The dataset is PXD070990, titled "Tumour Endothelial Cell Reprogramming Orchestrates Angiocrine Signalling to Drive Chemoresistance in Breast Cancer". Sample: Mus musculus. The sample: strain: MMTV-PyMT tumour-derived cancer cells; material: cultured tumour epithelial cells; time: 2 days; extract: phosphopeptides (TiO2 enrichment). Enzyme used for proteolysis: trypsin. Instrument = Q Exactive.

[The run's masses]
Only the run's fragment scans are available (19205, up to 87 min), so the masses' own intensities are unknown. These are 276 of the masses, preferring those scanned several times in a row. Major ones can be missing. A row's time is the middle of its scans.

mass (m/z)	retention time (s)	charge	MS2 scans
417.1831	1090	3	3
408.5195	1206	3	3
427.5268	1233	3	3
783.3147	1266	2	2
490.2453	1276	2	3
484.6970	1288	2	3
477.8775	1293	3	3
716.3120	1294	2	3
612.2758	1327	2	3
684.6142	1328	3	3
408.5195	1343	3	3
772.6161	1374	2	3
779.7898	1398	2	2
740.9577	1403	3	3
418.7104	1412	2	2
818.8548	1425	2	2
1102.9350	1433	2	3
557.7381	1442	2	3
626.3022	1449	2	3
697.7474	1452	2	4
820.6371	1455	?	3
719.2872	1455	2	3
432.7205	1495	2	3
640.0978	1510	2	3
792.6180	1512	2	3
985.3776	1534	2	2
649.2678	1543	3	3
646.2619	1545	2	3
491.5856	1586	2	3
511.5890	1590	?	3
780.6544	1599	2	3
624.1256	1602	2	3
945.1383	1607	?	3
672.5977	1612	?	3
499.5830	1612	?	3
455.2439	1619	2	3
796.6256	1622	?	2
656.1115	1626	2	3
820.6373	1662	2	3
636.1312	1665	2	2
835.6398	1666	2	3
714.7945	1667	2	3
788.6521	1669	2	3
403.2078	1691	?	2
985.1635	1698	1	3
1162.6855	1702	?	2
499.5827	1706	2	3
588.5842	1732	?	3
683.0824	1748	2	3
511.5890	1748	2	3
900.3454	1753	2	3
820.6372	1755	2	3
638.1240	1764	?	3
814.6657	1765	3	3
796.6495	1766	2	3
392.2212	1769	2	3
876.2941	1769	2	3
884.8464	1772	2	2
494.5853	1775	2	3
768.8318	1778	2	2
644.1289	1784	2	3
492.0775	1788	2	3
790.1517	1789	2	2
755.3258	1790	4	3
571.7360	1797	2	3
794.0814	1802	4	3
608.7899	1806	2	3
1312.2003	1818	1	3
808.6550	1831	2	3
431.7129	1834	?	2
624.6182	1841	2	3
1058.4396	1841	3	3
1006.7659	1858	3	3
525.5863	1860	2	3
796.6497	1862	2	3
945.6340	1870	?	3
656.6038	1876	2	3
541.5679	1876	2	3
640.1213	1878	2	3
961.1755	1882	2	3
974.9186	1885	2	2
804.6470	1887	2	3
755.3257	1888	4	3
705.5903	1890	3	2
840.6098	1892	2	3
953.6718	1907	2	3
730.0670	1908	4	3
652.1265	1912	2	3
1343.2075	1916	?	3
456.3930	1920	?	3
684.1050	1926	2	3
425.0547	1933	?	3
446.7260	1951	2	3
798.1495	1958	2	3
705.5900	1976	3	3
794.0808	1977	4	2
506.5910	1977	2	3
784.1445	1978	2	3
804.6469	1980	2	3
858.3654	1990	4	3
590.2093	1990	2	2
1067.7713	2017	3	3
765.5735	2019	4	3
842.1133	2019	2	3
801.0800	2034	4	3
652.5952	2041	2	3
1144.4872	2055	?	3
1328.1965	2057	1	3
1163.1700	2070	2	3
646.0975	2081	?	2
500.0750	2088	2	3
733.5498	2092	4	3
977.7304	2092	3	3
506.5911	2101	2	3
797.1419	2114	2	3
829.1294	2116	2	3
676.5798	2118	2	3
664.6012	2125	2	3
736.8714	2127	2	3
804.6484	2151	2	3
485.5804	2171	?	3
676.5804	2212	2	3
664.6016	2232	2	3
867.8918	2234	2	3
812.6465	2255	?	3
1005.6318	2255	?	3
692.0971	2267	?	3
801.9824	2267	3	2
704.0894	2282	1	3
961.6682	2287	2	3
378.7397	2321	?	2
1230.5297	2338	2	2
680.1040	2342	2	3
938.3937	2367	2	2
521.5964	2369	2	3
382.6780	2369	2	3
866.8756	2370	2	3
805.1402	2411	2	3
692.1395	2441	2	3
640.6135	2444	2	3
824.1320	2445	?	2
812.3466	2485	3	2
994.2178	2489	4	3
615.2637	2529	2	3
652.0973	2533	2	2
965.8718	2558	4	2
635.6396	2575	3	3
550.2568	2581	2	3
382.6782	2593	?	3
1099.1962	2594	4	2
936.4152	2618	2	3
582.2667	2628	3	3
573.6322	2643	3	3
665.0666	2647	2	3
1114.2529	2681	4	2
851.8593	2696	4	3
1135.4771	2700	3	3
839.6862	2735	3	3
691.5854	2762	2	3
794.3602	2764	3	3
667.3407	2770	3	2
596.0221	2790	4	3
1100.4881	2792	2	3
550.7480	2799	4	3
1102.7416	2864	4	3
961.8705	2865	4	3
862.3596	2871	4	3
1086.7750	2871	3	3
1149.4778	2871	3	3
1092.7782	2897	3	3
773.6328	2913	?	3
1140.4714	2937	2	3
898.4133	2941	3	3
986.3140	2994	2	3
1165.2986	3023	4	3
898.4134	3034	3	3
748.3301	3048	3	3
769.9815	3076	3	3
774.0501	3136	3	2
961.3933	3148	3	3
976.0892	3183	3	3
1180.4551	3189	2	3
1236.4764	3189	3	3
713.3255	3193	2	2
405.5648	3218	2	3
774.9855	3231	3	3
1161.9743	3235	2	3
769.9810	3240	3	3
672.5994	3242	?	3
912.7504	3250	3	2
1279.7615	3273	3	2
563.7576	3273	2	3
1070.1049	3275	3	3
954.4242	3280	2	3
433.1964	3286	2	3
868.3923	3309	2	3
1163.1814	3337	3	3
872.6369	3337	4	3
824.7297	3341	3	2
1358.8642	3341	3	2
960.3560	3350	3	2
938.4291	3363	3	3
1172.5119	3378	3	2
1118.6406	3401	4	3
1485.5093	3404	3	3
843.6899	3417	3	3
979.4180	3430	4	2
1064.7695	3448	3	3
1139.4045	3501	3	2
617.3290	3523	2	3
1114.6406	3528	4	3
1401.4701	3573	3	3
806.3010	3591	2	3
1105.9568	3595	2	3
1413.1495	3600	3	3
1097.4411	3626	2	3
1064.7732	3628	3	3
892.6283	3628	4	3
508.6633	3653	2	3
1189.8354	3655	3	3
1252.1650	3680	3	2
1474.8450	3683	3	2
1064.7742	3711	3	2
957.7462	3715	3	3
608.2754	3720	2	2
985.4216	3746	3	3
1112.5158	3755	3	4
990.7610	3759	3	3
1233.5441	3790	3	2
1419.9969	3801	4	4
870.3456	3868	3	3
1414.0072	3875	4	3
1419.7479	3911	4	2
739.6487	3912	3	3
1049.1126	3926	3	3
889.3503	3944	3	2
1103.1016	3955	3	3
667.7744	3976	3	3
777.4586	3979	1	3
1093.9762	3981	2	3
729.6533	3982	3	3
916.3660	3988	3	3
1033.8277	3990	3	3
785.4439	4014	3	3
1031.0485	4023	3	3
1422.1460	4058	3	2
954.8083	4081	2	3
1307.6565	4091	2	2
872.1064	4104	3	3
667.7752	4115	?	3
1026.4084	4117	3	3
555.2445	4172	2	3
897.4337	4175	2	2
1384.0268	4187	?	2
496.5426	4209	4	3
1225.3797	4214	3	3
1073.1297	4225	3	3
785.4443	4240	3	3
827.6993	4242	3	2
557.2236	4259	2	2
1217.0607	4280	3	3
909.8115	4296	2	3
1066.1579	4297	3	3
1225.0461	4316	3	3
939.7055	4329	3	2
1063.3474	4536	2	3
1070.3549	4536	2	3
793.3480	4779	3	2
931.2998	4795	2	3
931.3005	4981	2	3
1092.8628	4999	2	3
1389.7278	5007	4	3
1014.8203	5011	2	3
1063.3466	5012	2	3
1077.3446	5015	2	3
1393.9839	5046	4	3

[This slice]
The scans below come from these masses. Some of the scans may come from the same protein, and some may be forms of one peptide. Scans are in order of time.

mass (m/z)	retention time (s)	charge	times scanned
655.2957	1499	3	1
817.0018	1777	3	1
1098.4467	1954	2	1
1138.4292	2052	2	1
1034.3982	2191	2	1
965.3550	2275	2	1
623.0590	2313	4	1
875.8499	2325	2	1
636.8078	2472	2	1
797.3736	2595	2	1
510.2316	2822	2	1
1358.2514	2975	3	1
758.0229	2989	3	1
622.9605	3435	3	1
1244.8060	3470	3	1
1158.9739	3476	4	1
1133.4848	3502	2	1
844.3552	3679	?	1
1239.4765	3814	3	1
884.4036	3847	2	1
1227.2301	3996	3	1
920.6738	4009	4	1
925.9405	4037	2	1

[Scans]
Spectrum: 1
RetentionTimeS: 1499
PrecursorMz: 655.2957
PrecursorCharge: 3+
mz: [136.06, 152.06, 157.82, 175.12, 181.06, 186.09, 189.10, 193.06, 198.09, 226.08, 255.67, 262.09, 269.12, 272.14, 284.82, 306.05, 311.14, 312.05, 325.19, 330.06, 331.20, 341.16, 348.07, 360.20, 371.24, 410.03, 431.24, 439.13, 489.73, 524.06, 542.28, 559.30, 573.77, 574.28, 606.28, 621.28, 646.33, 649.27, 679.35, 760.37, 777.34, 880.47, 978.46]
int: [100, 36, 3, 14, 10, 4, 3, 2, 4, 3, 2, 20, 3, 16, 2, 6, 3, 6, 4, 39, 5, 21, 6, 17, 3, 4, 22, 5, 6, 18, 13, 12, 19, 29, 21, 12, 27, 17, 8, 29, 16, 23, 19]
Peptide candidates: {"RDS(ph)PLQGGGQQNSQAGQR": 0.99}
Marked peaks:
* 175.12 = y1+
* 360.20 = y3+
* 431.24 = y4+
* 559.30 = y5+
* 646.33 = y6+
* 760.37 = y7+
* 272.14 = b2+
* 439.13 = b3+
* 649.27 = b5+
* 777.34 = b6+
* 542.28 = y5-NH3+
* 341.16 = b3-H3PO4+
* 679.35 = b6-H3PO4+
* 621.28 = a5+

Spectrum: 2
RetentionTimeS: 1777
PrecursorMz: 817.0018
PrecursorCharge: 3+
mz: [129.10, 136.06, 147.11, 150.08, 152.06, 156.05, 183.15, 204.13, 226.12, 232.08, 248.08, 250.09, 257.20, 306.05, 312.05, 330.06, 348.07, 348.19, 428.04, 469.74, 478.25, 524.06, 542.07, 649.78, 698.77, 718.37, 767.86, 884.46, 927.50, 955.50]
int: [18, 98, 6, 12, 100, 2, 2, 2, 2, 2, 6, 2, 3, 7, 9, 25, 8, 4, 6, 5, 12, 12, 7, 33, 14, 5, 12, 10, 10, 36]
Peptide candidates: {"KTARPNSEAPLS(ph)GS(ph)EDADDSNK": 0.50, "KTARPNSEAPLS(ph)GSEDADDS(ph)NK": 0.05, "KTARPNSEAPLSGS(ph)EDADDS(ph)NK": 0.05, "other": 0.40}
Same sequence; the site is what is uncertain.
Marked peaks (top candidate):
* 147.11 = y1+
* 348.19 = y3+
* 884.46 = b8+
* 955.50 = b9+
* 478.25 = b9++
* 129.10 = y1-H2O+
* 698.77 = y13-H3PO4++
* 469.74 = b9-NH3++
* 927.50 = a9+

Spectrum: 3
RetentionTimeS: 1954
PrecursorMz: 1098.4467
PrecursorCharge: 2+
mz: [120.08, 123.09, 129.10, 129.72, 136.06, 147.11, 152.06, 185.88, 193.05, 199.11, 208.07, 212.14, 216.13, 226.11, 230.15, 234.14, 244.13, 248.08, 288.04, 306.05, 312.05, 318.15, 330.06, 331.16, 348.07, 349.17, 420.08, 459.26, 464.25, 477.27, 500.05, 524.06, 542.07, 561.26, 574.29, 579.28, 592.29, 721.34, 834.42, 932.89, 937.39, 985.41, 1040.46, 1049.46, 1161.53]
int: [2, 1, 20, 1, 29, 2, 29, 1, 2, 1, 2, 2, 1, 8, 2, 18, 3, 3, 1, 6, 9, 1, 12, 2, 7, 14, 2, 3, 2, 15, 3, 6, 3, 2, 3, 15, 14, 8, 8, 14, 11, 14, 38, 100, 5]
Peptide candidates: {"KTSFDENDS(ph)EELEDKDSK": 0.99}
Marked peaks:
* 147.11 = y1+
* 234.14 = y2+
* 349.17 = y3+
* 477.27 = y4+
* 592.29 = y5+
* 721.34 = y6+
* 834.42 = y7+
* 230.15 = b2+
* 464.25 = b4+
* 579.28 = b5+
* 937.39 = b8+
* 129.10 = y1-H2O+
* 216.13 = y2-H2O+
* 331.16 = y3-H2O+
* 459.26 = y4-H2O+
* 574.29 = y5-H2O+
* 1161.53 = y10-H3PO4+
* 985.41 = y17-H3PO4++
* 212.14 = b2-H2O+
* 561.26 = b5-H2O+
* 932.89 = b16-H3PO4++
* 1049.46 = parent-H3PO4++
* 244.13 = int. DK
* 120.08 = Imm-F

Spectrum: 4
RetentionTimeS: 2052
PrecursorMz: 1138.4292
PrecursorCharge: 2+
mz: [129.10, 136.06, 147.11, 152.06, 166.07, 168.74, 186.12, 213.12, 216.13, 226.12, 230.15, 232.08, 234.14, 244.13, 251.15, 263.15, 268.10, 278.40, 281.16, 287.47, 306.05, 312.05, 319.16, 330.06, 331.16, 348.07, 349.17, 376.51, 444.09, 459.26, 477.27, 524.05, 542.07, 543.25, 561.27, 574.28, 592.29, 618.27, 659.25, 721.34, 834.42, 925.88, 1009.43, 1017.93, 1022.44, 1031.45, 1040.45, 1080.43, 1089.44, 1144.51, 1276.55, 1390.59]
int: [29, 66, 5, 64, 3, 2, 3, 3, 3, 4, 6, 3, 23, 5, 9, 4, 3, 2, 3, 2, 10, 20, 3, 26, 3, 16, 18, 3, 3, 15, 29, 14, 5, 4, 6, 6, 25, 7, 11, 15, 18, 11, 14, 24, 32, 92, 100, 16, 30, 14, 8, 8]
Against scan 3, this peptide measures about 79.97 Da heavier. Shared peaks include that scan's b2+, y1+, y2+, y3+, y4+, y5+, y6+ and y7+. Moved by the same mass: scan 3's b5+ to 659.25.
Peptide candidates: {"KTS(ph)FDENDS(ph)EELEDKDSK": 0.95}
Marked peaks:
* 147.11 = y1+
* 234.14 = y2+
* 349.17 = y3+
* 477.27 = y4+
* 592.29 = y5+
* 721.34 = y6+
* 834.42 = y7+
* 230.15 = b2+
* 659.25 = b5+
* 129.10 = y1-H2O+
* 216.13 = y2-H2O+
* 331.16 = y3-H2O+
* 459.26 = y4-H2O+
* 574.28 = y5-H2O+
* 1276.55 = y11-H3PO4+
* 1390.59 = y12-H3PO4+
* 213.12 = b2-NH3+
* 561.27 = b5-H3PO4+
* 1089.44 = parent-H3PO4++

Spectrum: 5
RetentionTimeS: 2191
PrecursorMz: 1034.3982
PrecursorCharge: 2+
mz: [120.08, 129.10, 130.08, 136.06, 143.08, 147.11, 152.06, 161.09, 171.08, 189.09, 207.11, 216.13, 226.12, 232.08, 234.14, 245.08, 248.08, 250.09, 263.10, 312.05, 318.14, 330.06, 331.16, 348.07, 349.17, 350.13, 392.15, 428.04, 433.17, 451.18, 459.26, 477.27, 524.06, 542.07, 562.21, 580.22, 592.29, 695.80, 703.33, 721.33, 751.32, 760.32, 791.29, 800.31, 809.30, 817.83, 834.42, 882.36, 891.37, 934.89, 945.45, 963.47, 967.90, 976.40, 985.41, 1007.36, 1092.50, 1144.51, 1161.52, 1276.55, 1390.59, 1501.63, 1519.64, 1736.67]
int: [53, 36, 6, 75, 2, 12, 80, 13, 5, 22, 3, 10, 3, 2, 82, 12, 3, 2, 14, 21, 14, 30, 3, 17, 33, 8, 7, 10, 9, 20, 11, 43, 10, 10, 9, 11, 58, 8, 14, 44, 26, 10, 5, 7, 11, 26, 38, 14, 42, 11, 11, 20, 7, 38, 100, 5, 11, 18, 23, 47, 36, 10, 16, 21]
Against scan 3, this peptide measures about 128.10 Da lighter. Shared peaks include that scan's y1+, y2+, y3+, y4+, y5+, y6+ and y7+. Shifted by that mass: that scan's b5+ to 451.18 (b4+ here).
Peptide candidates: {"TSFDENDS(ph)EELEDKDSK": 0.99}
Marked peaks:
* 147.11 = y1+
* 234.14 = y2+
* 349.17 = y3+
* 477.27 = y4+
* 592.29 = y5+
* 721.33 = y6+
* 834.42 = y7+
* 963.47 = y8+
* 1092.50 = y9+
* 189.09 = b2+
* 451.18 = b4+
* 580.22 = b5+
* 129.10 = y1-H2O+
* 216.13 = y2-H2O+
* 331.16 = y3-H2O+
* 459.26 = y4-H2O+
* 703.33 = y6-H2O+
* 945.45 = y8-H2O+
* 1161.52 = y10-H3PO4+
* 1276.55 = y11-H3PO4+
* 1390.59 = y12-H3PO4+
* 695.80 = y12-H3PO4++
* 1519.64 = y13-H3PO4+
* 760.32 = y13-H3PO4++
* 800.31 = y13-H2O++
* 817.83 = y14-H3PO4++
* 891.37 = y15-H3PO4++
* 934.89 = y16-H3PO4++
* 171.08 = b2-H2O+
* 318.14 = b3-H2O+
* 433.17 = b4-H2O+
* 562.21 = b5-H2O+
* 1007.36 = b9-H3PO4+
* 1736.67 = b15-H3PO4+
* 161.09 = a2+
* 985.41 = parent-H3PO4++
* 245.08 = int. DE
* 263.10 = int. FD
* 350.13 = int. SFD
* 392.15 = int. FDE
* 120.08 = Imm-F

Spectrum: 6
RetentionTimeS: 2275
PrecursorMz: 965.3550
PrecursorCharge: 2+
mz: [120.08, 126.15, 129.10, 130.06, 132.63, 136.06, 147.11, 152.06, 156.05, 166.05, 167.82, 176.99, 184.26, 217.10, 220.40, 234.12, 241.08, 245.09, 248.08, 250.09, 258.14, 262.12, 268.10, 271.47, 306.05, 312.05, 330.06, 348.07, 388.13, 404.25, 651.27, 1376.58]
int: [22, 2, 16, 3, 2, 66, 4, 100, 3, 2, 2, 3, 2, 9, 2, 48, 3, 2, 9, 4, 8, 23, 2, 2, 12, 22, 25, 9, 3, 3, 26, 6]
Peptide candidates: no reliable match

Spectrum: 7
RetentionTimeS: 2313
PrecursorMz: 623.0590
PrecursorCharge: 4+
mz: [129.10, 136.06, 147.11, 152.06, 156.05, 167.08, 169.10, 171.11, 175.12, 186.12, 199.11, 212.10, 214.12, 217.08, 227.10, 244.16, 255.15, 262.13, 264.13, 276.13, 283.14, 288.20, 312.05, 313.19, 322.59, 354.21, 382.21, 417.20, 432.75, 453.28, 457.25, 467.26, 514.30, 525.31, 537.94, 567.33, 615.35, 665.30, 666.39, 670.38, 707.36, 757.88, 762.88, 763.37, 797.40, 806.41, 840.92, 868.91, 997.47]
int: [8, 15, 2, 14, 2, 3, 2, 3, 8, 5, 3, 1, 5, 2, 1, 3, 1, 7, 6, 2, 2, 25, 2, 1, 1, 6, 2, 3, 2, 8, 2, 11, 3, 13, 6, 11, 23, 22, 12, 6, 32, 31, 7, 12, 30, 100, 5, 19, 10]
Peptide candidates: {"KGS(ph)VVNVNPTNTRPQSDTPEIR": 0.99}
Marked peaks:
* 175.12 = y1+
* 288.20 = y2+
* 514.30 = y4+
* 615.35 = y5+
* 707.36 = y12++
* 757.88 = y13++
* 806.41 = y14++
* 537.94 = y14+++
* 186.12 = b2+
* 276.13 = b5++
* 665.30 = b6+
* 797.40 = y14-H2O++
* 169.10 = b2-NH3+
* 255.15 = b3-H3PO4+
* 354.21 = b4-H3PO4+
* 453.28 = b5-H3PO4+
* 567.33 = b6-H3PO4+
* 666.39 = b7-H3PO4+
* 171.11 = int. PT-CO
* 199.11 = int. PT
* 212.10 = int. NP
* 214.12 = int. VN
* 217.08 = int. DT
* 227.10 = int. PE

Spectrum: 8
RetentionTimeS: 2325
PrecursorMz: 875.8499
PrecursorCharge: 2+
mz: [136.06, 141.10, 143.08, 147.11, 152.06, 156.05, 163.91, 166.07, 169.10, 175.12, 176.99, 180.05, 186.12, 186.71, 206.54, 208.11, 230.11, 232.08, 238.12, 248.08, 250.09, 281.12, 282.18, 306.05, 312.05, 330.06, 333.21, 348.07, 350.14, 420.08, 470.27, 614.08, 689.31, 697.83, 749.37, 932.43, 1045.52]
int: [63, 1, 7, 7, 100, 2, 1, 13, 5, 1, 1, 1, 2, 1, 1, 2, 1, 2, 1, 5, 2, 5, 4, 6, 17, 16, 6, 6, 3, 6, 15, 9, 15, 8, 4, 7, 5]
Peptide candidates: {"AASS(ph)PNLS(ph)NGETESVK": 0.85, "other": 0.15}
Marked peaks:
* 147.11 = y1+
* 333.21 = y3+
* 749.37 = y7+
* 143.08 = b2+
* 230.11 = b3+
* 932.43 = y9-H3PO4+
* 1045.52 = y10-H3PO4+

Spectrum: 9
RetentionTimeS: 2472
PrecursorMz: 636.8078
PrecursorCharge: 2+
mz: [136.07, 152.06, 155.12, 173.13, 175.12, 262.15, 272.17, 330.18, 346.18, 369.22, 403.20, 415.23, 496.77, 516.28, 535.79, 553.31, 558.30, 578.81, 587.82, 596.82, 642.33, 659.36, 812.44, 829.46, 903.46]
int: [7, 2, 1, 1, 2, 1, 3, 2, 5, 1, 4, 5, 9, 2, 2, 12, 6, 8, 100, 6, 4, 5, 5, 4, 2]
Peptide candidates: {"S(ph)LYGLGSSRPR": 0.99}
Marked peaks:
* 175.12 = y1+
* 272.17 = y2+
* 659.36 = y6+
* 330.18 = y6++
* 829.46 = y8+
* 415.23 = y8++
* 496.77 = y9++
* 553.31 = y10++
* 642.33 = y6-NH3+
* 812.44 = y8-NH3+
* 346.18 = b3-H3PO4+
* 403.20 = b4-H3PO4+
* 516.28 = b5-H3PO4+
* 903.46 = b9-H3PO4+
* 587.82 = parent-H3PO4++

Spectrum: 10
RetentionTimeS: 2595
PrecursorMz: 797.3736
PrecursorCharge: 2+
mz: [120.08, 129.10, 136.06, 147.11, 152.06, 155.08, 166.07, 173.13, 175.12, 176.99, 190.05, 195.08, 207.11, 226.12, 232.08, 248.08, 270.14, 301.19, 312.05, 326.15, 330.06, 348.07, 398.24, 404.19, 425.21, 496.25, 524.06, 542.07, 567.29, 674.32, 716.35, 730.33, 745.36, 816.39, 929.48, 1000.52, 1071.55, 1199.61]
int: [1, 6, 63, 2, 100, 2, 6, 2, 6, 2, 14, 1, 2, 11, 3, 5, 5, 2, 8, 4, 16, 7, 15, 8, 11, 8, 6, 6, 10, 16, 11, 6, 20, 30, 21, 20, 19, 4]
Peptide candidates: {"VGS(ph)AGAAALAAGGAGGAER": 0.99}
Marked peaks:
* 175.12 = y1+
* 674.32 = y8+
* 745.36 = y9+
* 816.39 = y10+
* 929.48 = y11+
* 1000.52 = y12+
* 1071.55 = y13+
* 1199.61 = y15+
* 226.12 = b3-H3PO4+
* 425.21 = b6-H3PO4+
* 496.25 = b7-H3PO4+
* 567.29 = b8-H3PO4+
* 129.10 = a2+

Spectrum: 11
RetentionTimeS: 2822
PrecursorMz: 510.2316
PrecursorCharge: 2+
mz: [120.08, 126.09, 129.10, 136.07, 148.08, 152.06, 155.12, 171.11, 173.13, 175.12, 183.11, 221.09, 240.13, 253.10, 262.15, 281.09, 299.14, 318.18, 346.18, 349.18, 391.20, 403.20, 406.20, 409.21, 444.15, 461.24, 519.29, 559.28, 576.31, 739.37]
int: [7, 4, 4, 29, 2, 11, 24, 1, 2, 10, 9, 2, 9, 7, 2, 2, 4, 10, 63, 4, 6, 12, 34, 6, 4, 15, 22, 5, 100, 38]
Against scan 9, this peptide measures about 253.15 Da lighter. Recurring here: that scan's y1+. Shifted by that mass: that scan's y6+ to 406.20 (y4+ here), y8+ to 576.31 (y6+ here).
Peptide candidates: {"S(ph)LYGLGSSR": 0.99}
Marked peaks:
* 175.12 = y1+
* 262.15 = y2+
* 349.18 = y3+
* 406.20 = y4+
* 519.29 = y5+
* 576.31 = y6+
* 739.37 = y7+
* 281.09 = b2+
* 444.15 = b3+
* 559.28 = y6-NH3+
* 183.11 = b2-H3PO4+
* 346.18 = b3-H3PO4+
* 403.20 = b4-H3PO4+
* 253.10 = a2+
* 461.24 = parent-H3PO4++
* 171.11 = int. GL
* 221.09 = int. YG
* 391.20 = int. YGLG

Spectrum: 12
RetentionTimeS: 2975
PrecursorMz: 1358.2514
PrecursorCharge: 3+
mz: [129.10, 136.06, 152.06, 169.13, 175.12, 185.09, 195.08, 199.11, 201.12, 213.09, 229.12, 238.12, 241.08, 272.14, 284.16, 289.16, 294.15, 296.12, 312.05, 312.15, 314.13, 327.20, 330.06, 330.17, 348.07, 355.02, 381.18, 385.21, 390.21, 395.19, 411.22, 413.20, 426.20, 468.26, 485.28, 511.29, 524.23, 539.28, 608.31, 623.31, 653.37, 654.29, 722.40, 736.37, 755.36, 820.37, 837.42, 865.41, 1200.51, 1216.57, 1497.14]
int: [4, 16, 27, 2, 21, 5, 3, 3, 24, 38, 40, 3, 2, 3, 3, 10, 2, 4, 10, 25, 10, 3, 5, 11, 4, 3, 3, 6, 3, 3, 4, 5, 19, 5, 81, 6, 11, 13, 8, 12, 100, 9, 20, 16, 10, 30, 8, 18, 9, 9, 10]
Peptide candidates: {"VETPDVNLDQEEEIQM(ox)ETDEGQGGVNGHADS(ph)PAPVNR": 0.90}
Marked peaks:
* 175.12 = y1+
* 289.16 = y2+
* 485.28 = y4+
* 653.37 = y6+
* 820.37 = y7+
* 1200.51 = y11+
* 229.12 = b2+
* 330.17 = b3+
* 755.36 = b7+
* 272.14 = y2-NH3+
* 468.26 = y4-NH3+
* 722.40 = y7-H3PO4+
* 837.42 = y8-H3PO4+
* 312.15 = b3-H2O+
* 524.23 = b5-H2O+
* 623.31 = b6-H2O+
* 201.12 = a2+
* 185.09 = int. PD-CO
* 199.11 = int. TP
* 213.09 = int. PD
* 296.12 = int. TPD-H2O
* 314.13 = int. TPD
* 327.20 = int. VNL
* 413.20 = int. TPDV
* 426.20 = int. PDVN
* 539.28 = int. PDVNL

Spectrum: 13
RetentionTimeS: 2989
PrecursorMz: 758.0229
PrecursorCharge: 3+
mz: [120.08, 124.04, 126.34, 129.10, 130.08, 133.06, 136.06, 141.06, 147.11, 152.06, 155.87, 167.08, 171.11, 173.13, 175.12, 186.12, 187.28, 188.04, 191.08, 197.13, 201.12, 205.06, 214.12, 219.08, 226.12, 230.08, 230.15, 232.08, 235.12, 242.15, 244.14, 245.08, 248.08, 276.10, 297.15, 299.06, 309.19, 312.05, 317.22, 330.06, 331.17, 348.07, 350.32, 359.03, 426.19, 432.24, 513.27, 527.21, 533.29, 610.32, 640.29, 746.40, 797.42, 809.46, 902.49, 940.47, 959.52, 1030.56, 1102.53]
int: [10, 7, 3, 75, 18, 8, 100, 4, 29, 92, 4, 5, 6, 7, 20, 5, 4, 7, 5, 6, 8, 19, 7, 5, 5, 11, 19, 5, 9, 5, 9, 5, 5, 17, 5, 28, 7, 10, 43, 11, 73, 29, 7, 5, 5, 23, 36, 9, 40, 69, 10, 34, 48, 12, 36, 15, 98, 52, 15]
Peptide candidates: unknown

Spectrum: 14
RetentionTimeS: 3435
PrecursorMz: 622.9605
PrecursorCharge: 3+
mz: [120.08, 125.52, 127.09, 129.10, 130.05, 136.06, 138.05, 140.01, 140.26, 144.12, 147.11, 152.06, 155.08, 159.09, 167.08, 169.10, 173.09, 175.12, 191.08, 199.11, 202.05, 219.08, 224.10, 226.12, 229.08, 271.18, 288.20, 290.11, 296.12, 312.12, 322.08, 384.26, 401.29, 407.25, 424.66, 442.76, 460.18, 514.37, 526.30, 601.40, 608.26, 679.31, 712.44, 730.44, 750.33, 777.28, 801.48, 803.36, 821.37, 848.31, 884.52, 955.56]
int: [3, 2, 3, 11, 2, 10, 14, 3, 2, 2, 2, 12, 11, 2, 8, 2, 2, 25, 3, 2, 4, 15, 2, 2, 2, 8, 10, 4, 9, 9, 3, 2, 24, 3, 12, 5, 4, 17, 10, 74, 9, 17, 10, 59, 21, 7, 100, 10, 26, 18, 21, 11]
Peptide candidates: {"GPS(ph)PETGAAAM(ox)AESIIIR": 0.95}
Marked peaks:
* 175.12 = y1+
* 288.20 = y2+
* 401.29 = y3+
* 514.37 = y4+
* 601.40 = y5+
* 730.44 = y6+
* 801.48 = y7+
* 155.08 = b2+
* 322.08 = b3+
* 777.28 = b8+
* 848.31 = b9+
* 271.18 = y2-NH3+
* 384.26 = y3-NH3+
* 712.44 = y6-H2O+
* 884.52 = y8-CH4SO+
* 955.56 = y9-CH4SO+
* 224.10 = b3-H3PO4+
* 608.26 = b7-H3PO4+
* 679.31 = b8-H3PO4+
* 750.33 = b9-H3PO4+
* 821.37 = b10-H3PO4+
* 127.09 = a2+
* 191.08 = int. AM(ox)-CO
* 219.08 = int. AM(ox)
* 290.11 = int. AAM(ox)

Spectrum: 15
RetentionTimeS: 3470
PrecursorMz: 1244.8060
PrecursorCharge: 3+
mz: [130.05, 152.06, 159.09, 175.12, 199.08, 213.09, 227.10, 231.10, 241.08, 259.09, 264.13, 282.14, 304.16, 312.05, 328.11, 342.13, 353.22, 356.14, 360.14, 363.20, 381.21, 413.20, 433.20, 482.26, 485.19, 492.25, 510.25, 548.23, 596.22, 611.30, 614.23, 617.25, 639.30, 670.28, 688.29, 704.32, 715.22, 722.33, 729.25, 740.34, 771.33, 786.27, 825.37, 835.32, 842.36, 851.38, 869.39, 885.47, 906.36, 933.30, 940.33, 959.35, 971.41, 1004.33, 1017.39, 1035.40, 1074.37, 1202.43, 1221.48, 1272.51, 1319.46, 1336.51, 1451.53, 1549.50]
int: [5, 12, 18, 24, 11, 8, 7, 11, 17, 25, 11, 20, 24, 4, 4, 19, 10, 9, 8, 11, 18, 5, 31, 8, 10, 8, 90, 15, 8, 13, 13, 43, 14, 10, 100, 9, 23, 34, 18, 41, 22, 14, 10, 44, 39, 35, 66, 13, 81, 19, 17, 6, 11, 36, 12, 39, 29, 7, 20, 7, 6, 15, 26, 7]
Peptide candidates: {"EETPPSVEPEEEEDTEDAGLDDWEAM(ox)AS(ph)DEER": 0.99}
Marked peaks:
* 175.12 = y1+
* 304.16 = y2+
* 433.20 = y3+
* 548.23 = y4+
* 715.22 = y5+
* 786.27 = y6+
* 933.30 = y7+
* 1004.33 = y8+
* 1319.46 = y10+
* 1549.50 = y12+
* 259.09 = b2+
* 360.14 = b3+
* 740.34 = b7+
* 869.39 = b8+
* 617.25 = y5-H3PO4+
* 688.29 = y6-H3PO4+
* 835.32 = y7-H3PO4+
* 906.36 = y8-H3PO4+
* 940.33 = y8-CH4SO+
* 1035.40 = y9-H3PO4+
* 1221.48 = y10-H3PO4+
* 1336.51 = y11-H3PO4+
* 1451.53 = y12-H3PO4+
* 241.08 = b2-H2O+
* 342.13 = b3-H2O+
* 722.33 = b7-H2O+
* 851.38 = b8-H2O+
* 231.10 = a2+
* 227.10 = int. EP
* 264.13 = int. PPS-H2O
* 282.14 = int. PPS
* 356.14 = int. EPE
* 381.21 = int. PPSV
* 413.20 = int. PSVE
* 485.19 = int. EPEE
* 510.25 = int. PPSVE
* 614.23 = int. PEEEE
* 639.30 = int. PSVEPE
* 729.25 = int. PEEEED
* 159.09 = Imm-W

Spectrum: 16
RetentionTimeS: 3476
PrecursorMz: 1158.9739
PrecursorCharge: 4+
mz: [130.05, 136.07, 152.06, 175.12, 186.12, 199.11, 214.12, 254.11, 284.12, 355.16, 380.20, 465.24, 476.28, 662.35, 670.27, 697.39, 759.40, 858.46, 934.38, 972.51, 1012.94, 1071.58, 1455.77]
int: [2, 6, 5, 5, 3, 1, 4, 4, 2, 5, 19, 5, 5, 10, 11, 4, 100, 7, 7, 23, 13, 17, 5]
Peptide candidates: {"GEKDET(ph)EYEYSGS(ph)EEEEEEVPEQEGEPSSIVNVPGESTLR": 0.15, "GEKDET(ph)EYEYS(ph)GSEEEEEEVPEQEGEPSSIVNVPGESTLR": 0.15, "GEKDETEYEYS(ph)GS(ph)EEEEEEVPEQEGEPSSIVNVPGESTLR": 0.05, "GEKDET(ph)EYEY(ph)SGSEEEEEEVPEQEGEPSSIVNVPGESTLR": 0.05, "other": 0.60}
Same sequence; the site is what is uncertain.
Marked peaks (top candidate):
* 175.12 = y1+
* 476.28 = y4+
* 662.35 = y6+
* 759.40 = y7+
* 380.20 = y7++
* 858.46 = y8+
* 972.51 = y9+
* 1071.58 = y10+
* 1455.77 = y14+
* 186.12 = y3-H2O++
* 934.38 = b8-H3PO4+
* 214.12 = int. VN
* 284.12 = int. GEP
* 355.16 = int. PEQ
* 670.27 = int. PEQEGE

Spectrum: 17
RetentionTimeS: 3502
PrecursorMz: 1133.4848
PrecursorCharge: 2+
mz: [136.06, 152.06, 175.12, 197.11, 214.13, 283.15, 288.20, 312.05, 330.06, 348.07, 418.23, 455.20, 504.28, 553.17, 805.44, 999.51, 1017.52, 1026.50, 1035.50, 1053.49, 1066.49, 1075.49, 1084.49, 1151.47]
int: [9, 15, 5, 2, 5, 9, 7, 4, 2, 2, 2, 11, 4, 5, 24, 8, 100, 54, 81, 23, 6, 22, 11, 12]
Peptide candidates: {"RGS(ph)GDTS(ph)SLIDPDTSLSELR": 0.35, "RGS(ph)GDTSS(ph)LIDPDTSLSELR": 0.35, "RGS(ph)GDT(ph)SSLIDPDTSLSELR": 0.15}
Same sequence; the site is what is uncertain.
Marked peaks (top candidate):
* 175.12 = y1+
* 288.20 = y2+
* 504.28 = y4+
* 805.44 = y7+
* 1017.52 = y9+
* 214.13 = b2+
* 553.17 = b5+
* 999.51 = y9-H2O+
* 283.15 = b3-H3PO4+
* 455.20 = b5-H3PO4+
* 1151.47 = b11-H3PO4+
* 1084.49 = parent-H3PO4++

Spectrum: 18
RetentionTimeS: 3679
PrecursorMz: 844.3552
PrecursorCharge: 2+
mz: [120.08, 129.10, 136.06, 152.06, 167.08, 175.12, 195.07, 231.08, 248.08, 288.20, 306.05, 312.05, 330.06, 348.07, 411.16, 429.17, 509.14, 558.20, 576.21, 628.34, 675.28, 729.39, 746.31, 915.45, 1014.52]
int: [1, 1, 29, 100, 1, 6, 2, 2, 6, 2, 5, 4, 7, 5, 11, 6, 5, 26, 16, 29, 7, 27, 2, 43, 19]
Peptide candidates: {"(pyro)-QS(ph)FTM(ox)VADTPENLR": 0.80, "(pyro)-QSFT(ph)M(ox)VADTPENLR": 0.20}
Same sequence; the site is what is uncertain.
Marked peaks (top candidate):
* 175.12 = y1+
* 288.20 = y2+
* 628.34 = y5+
* 729.39 = y6+
* 915.45 = y8+
* 1014.52 = y9+
* 429.17 = b4-H3PO4+
* 509.14 = b4-H2O+
* 576.21 = b5-H3PO4+
* 675.28 = b6-H3PO4+
* 746.31 = b7-H3PO4+
* 120.08 = Imm-F

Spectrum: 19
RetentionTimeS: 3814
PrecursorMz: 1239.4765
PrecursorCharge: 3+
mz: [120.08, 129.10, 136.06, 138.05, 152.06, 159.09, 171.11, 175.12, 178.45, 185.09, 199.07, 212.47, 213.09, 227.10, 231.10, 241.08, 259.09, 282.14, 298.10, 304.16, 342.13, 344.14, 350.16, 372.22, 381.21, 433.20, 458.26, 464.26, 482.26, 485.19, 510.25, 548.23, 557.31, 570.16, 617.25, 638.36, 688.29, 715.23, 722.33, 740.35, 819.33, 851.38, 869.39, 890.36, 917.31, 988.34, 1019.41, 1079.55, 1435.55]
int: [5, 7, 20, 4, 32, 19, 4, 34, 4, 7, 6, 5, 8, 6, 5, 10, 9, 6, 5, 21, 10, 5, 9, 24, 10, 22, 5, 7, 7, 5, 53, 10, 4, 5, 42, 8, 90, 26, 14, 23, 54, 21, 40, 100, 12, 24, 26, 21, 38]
Compared with scan 15, the neutral mass is about 15.99 Da lighter. Recurring here: scan 15's b2+, b7+, b8+, y1+, y2+, y3+, y4+ and y5+. Moved by the same mass: scan 15's y7+ to 917.31, y8+ to 988.34.
Peptide candidates: {"EETPPSVEPEEEEDTEDAGLDDWEAMAS(ph)DEER": 0.90}
Marked peaks:
* 175.12 = y1+
* 304.16 = y2+
* 433.20 = y3+
* 548.23 = y4+
* 715.23 = y5+
* 917.31 = y7+
* 988.34 = y8+
* 259.09 = b2+
* 740.35 = b7+
* 869.39 = b8+
* 617.25 = y5-H3PO4+
* 688.29 = y6-H3PO4+
* 819.33 = y7-H3PO4+
* 890.36 = y8-H3PO4+
* 1019.41 = y9-H3PO4+
* 1435.55 = y12-H3PO4+
* 241.08 = b2-H2O+
* 342.13 = b3-H2O+
* 722.33 = b7-H2O+
* 851.38 = b8-H2O+
* 231.10 = a2+
* 171.11 = int. GL
* 185.09 = int. PS
* 282.14 = int. PPS
* 344.14 = int. LDD
* 381.21 = int. PPSV
* 485.19 = int. EPEE
* 510.25 = int. PPSVE
* 159.09 = Imm-W

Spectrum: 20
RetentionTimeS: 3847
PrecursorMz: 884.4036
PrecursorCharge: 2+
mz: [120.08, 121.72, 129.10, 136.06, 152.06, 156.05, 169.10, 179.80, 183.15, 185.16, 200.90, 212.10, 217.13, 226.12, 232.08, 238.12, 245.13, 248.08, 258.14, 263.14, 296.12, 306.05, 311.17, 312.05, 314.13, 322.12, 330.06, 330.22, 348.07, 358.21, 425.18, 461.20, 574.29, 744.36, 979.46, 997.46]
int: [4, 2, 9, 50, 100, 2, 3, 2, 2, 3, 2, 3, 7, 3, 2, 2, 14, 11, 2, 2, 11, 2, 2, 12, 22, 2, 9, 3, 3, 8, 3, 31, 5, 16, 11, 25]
Peptide candidates: none found

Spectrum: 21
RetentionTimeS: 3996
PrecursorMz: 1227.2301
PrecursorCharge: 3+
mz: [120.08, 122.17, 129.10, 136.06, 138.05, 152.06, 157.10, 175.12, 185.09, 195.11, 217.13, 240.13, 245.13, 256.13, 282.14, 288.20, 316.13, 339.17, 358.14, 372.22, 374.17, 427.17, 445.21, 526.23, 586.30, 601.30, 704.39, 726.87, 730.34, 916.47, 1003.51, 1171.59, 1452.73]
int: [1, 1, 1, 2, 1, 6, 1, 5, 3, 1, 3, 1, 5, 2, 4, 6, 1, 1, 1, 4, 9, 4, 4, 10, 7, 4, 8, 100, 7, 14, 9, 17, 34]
Peptide candidates: {"QVM(ox)S(ph)VVQDEESGLPFEAGVEPPSPASPDSVTELR": 0.40, "QVM(ox)SVVQDEES(ph)GLPFEAGVEPPSPASPDSVTELR": 0.20, "other": 0.40}
Same sequence; the site is what is uncertain.
Marked peaks (top candidate):
* 175.12 = y1+
* 288.20 = y2+
* 704.39 = y6+
* 916.47 = y8+
* 1003.51 = y9+
* 1171.59 = y11+
* 586.30 = y11++
* 1452.73 = y14+
* 726.87 = y14++
* 358.14 = b3-NH3+
* 129.10 = int. GV-CO
* 157.10 = int. GV
* 185.09 = int. PS
* 195.11 = int. PP
* 217.13 = int. PF-CO
* 245.13 = int. PF
* 256.13 = int. SPA
* 282.14 = int. PPS
* 374.17 = int. PFE
* 445.21 = int. PFEA
* 601.30 = int. PFEAGV
* 120.08 = Imm-F

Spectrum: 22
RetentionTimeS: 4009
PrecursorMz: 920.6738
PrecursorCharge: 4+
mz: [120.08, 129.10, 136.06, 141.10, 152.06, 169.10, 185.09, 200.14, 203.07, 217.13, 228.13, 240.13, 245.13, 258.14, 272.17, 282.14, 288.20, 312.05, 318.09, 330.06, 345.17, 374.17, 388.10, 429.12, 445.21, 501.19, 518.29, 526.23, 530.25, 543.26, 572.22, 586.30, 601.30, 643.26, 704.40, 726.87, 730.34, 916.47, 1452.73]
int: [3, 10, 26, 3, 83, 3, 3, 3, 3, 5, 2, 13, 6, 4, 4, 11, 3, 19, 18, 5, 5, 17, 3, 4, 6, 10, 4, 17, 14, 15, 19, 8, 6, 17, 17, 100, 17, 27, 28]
Peptide candidates: {"QVM(ox)S(ph)VVQDEESGLPFEAGVEPPSPASPDSVTELR": 0.40, "QVM(ox)SVVQDEES(ph)GLPFEAGVEPPSPASPDSVTELR": 0.20, "other": 0.40}
Same sequence; the site is what is uncertain.
Marked peaks (top candidate):
* 288.20 = y2+
* 518.29 = y4+
* 704.40 = y6+
* 916.47 = y8+
* 586.30 = y11++
* 1452.73 = y14+
* 726.87 = y14++
* 228.13 = b2+
* 543.26 = b5-H3PO4+
* 200.14 = a2+
* 240.13 = int. SGL-H2O
* 258.14 = int. SGL
* 282.14 = int. PPS
* 374.17 = int. PFE
* 445.21 = int. PFEA
* 601.30 = int. PFEAGV
* 120.08 = Imm-F

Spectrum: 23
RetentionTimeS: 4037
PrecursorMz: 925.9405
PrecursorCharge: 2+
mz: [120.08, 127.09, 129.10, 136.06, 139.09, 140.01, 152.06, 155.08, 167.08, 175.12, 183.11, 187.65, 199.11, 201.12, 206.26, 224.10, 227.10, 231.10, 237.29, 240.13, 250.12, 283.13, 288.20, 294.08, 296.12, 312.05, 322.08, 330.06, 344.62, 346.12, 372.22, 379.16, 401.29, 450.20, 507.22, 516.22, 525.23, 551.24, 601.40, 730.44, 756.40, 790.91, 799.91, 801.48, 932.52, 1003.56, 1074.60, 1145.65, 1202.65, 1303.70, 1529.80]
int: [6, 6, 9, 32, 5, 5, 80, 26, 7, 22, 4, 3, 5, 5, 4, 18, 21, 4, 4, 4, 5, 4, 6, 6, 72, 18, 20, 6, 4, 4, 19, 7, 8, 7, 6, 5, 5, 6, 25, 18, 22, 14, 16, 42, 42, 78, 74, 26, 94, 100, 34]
Against scan 14, this peptide measures about 15.99 Da lighter. Shared peaks include scan 14's b2+, b3+, y1+, y2+, y3+, y5+, y6+ and y7+.
Peptide candidates: {"GPS(ph)PETGAAAMAESIIIR": 0.99}
Marked peaks:
* 175.12 = y1+
* 288.20 = y2+
* 401.29 = y3+
* 601.40 = y5+
* 730.44 = y6+
* 801.48 = y7+
* 932.52 = y8+
* 1003.56 = y9+
* 1074.60 = y10+
* 1202.65 = y12+
* 1303.70 = y13+
* 1529.80 = y15+
* 155.08 = b2+
* 322.08 = b3+
* 756.40 = y15-H2O++
* 799.91 = y16-H3PO4++
* 224.10 = b3-H3PO4+
* 450.20 = b5-H3PO4+
* 551.24 = b6-H3PO4+
* 127.09 = a2+
* 294.08 = a3+
* 183.11 = int. SI-H2O
* 199.11 = int. PE-CO
* 201.12 = int. SI
* 227.10 = int. PE
* 231.10 = int. ET

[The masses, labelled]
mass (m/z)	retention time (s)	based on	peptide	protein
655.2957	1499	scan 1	RDS(ph)PLQGGGQQNSQAGQR	Map4k4
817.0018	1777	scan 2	KTARPNSEAPLS(ph)GS(ph)EDADDSNK (only a guess)	Eif5b, if the peptide is right
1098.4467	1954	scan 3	KTSFDENDS(ph)EELEDKDSK	Eif5b
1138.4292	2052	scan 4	KTS(ph)FDENDS(ph)EELEDKDSK	Eif5b
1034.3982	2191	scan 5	TSFDENDS(ph)EELEDKDSK	Eif5b
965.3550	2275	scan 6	unknown	-
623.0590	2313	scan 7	KGS(ph)VVNVNPTNTRPQSDTPEIR	Map4k4
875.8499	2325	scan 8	AASS(ph)PNLS(ph)NGETESVK	Map4k4
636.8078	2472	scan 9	S(ph)LYGLGSSRPR	Krt7 (or a close relative)
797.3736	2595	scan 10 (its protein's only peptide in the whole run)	VGS(ph)AGAAALAAGGAGGAER	Dync2i2 (rests on one peptide)
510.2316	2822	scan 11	S(ph)LYGLGSSR	Krt7 (or a close relative)
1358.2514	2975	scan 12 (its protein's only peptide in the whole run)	VETPDVNLDQEEEIQM(ox)ETDEGQGGVNGHADS(ph)PAPVNR	Mcm6 (rests on one peptide)
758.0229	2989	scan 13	unknown	-
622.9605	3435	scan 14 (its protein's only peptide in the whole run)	GPS(ph)PETGAAAM(ox)AESIIIR	Nploc4 (rests on one peptide)
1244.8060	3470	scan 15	EETPPSVEPEEEEDTEDAGLDDWEAM(ox)AS(ph)DEER	Eif5b
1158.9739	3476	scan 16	GEKDET(ph)EYEYSGS(ph)EEEEEEVPEQEGEPSSIVNVPGESTLR (only a guess)	Map4k4, if the peptide is right
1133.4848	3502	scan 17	RGS(ph)GDTS(ph)SLIDPDTSLSELR (site uncertain)	Lrrfip2
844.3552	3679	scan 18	(pyro)-QS(ph)FTM(ox)VADTPENLR (site uncertain)	Lasp1
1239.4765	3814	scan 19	EETPPSVEPEEEEDTEDAGLDDWEAMAS(ph)DEER	Eif5b
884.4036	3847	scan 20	unknown	-
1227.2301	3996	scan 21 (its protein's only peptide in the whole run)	QVM(ox)S(ph)VVQDEESGLPFEAGVEPPSPASPDSVTELR (only a guess)	Niban2, if the peptide is right (rests on one peptide)
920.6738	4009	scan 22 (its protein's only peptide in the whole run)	QVM(ox)S(ph)VVQDEESGLPFEAGVEPPSPASPDSVTELR (only a guess)	Niban2, if the peptide is right (rests on one peptide)
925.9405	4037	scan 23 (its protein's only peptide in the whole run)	GPS(ph)PETGAAAMAESIIIR	Nploc4 (rests on one peptide)

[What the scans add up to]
- Scans 1, 7 and 8: 3 peptides of Mitogen-activated protein kinase kinase kinase kinase 4 (Map4k4, P97820). These scans cover residues 627-644, 792-807 and 892-913 of its 1233 residues. Scan 16 may belong here too.
- Scans 3, 4, 5, 15 and 19: 3 peptides of Eukaryotic translation initiation factor 5B (Eif5b, Q05D44). These scans cover residues 106-123 and 483-514 of its 1216 residues. Scan 2 may belong here too.
- Scans 9 and 11: 2 peptides of Keratin, type II cytoskeletal 7 (Krt7, Q9DCV7). These scans cover residues 32-42 of its 457 residues.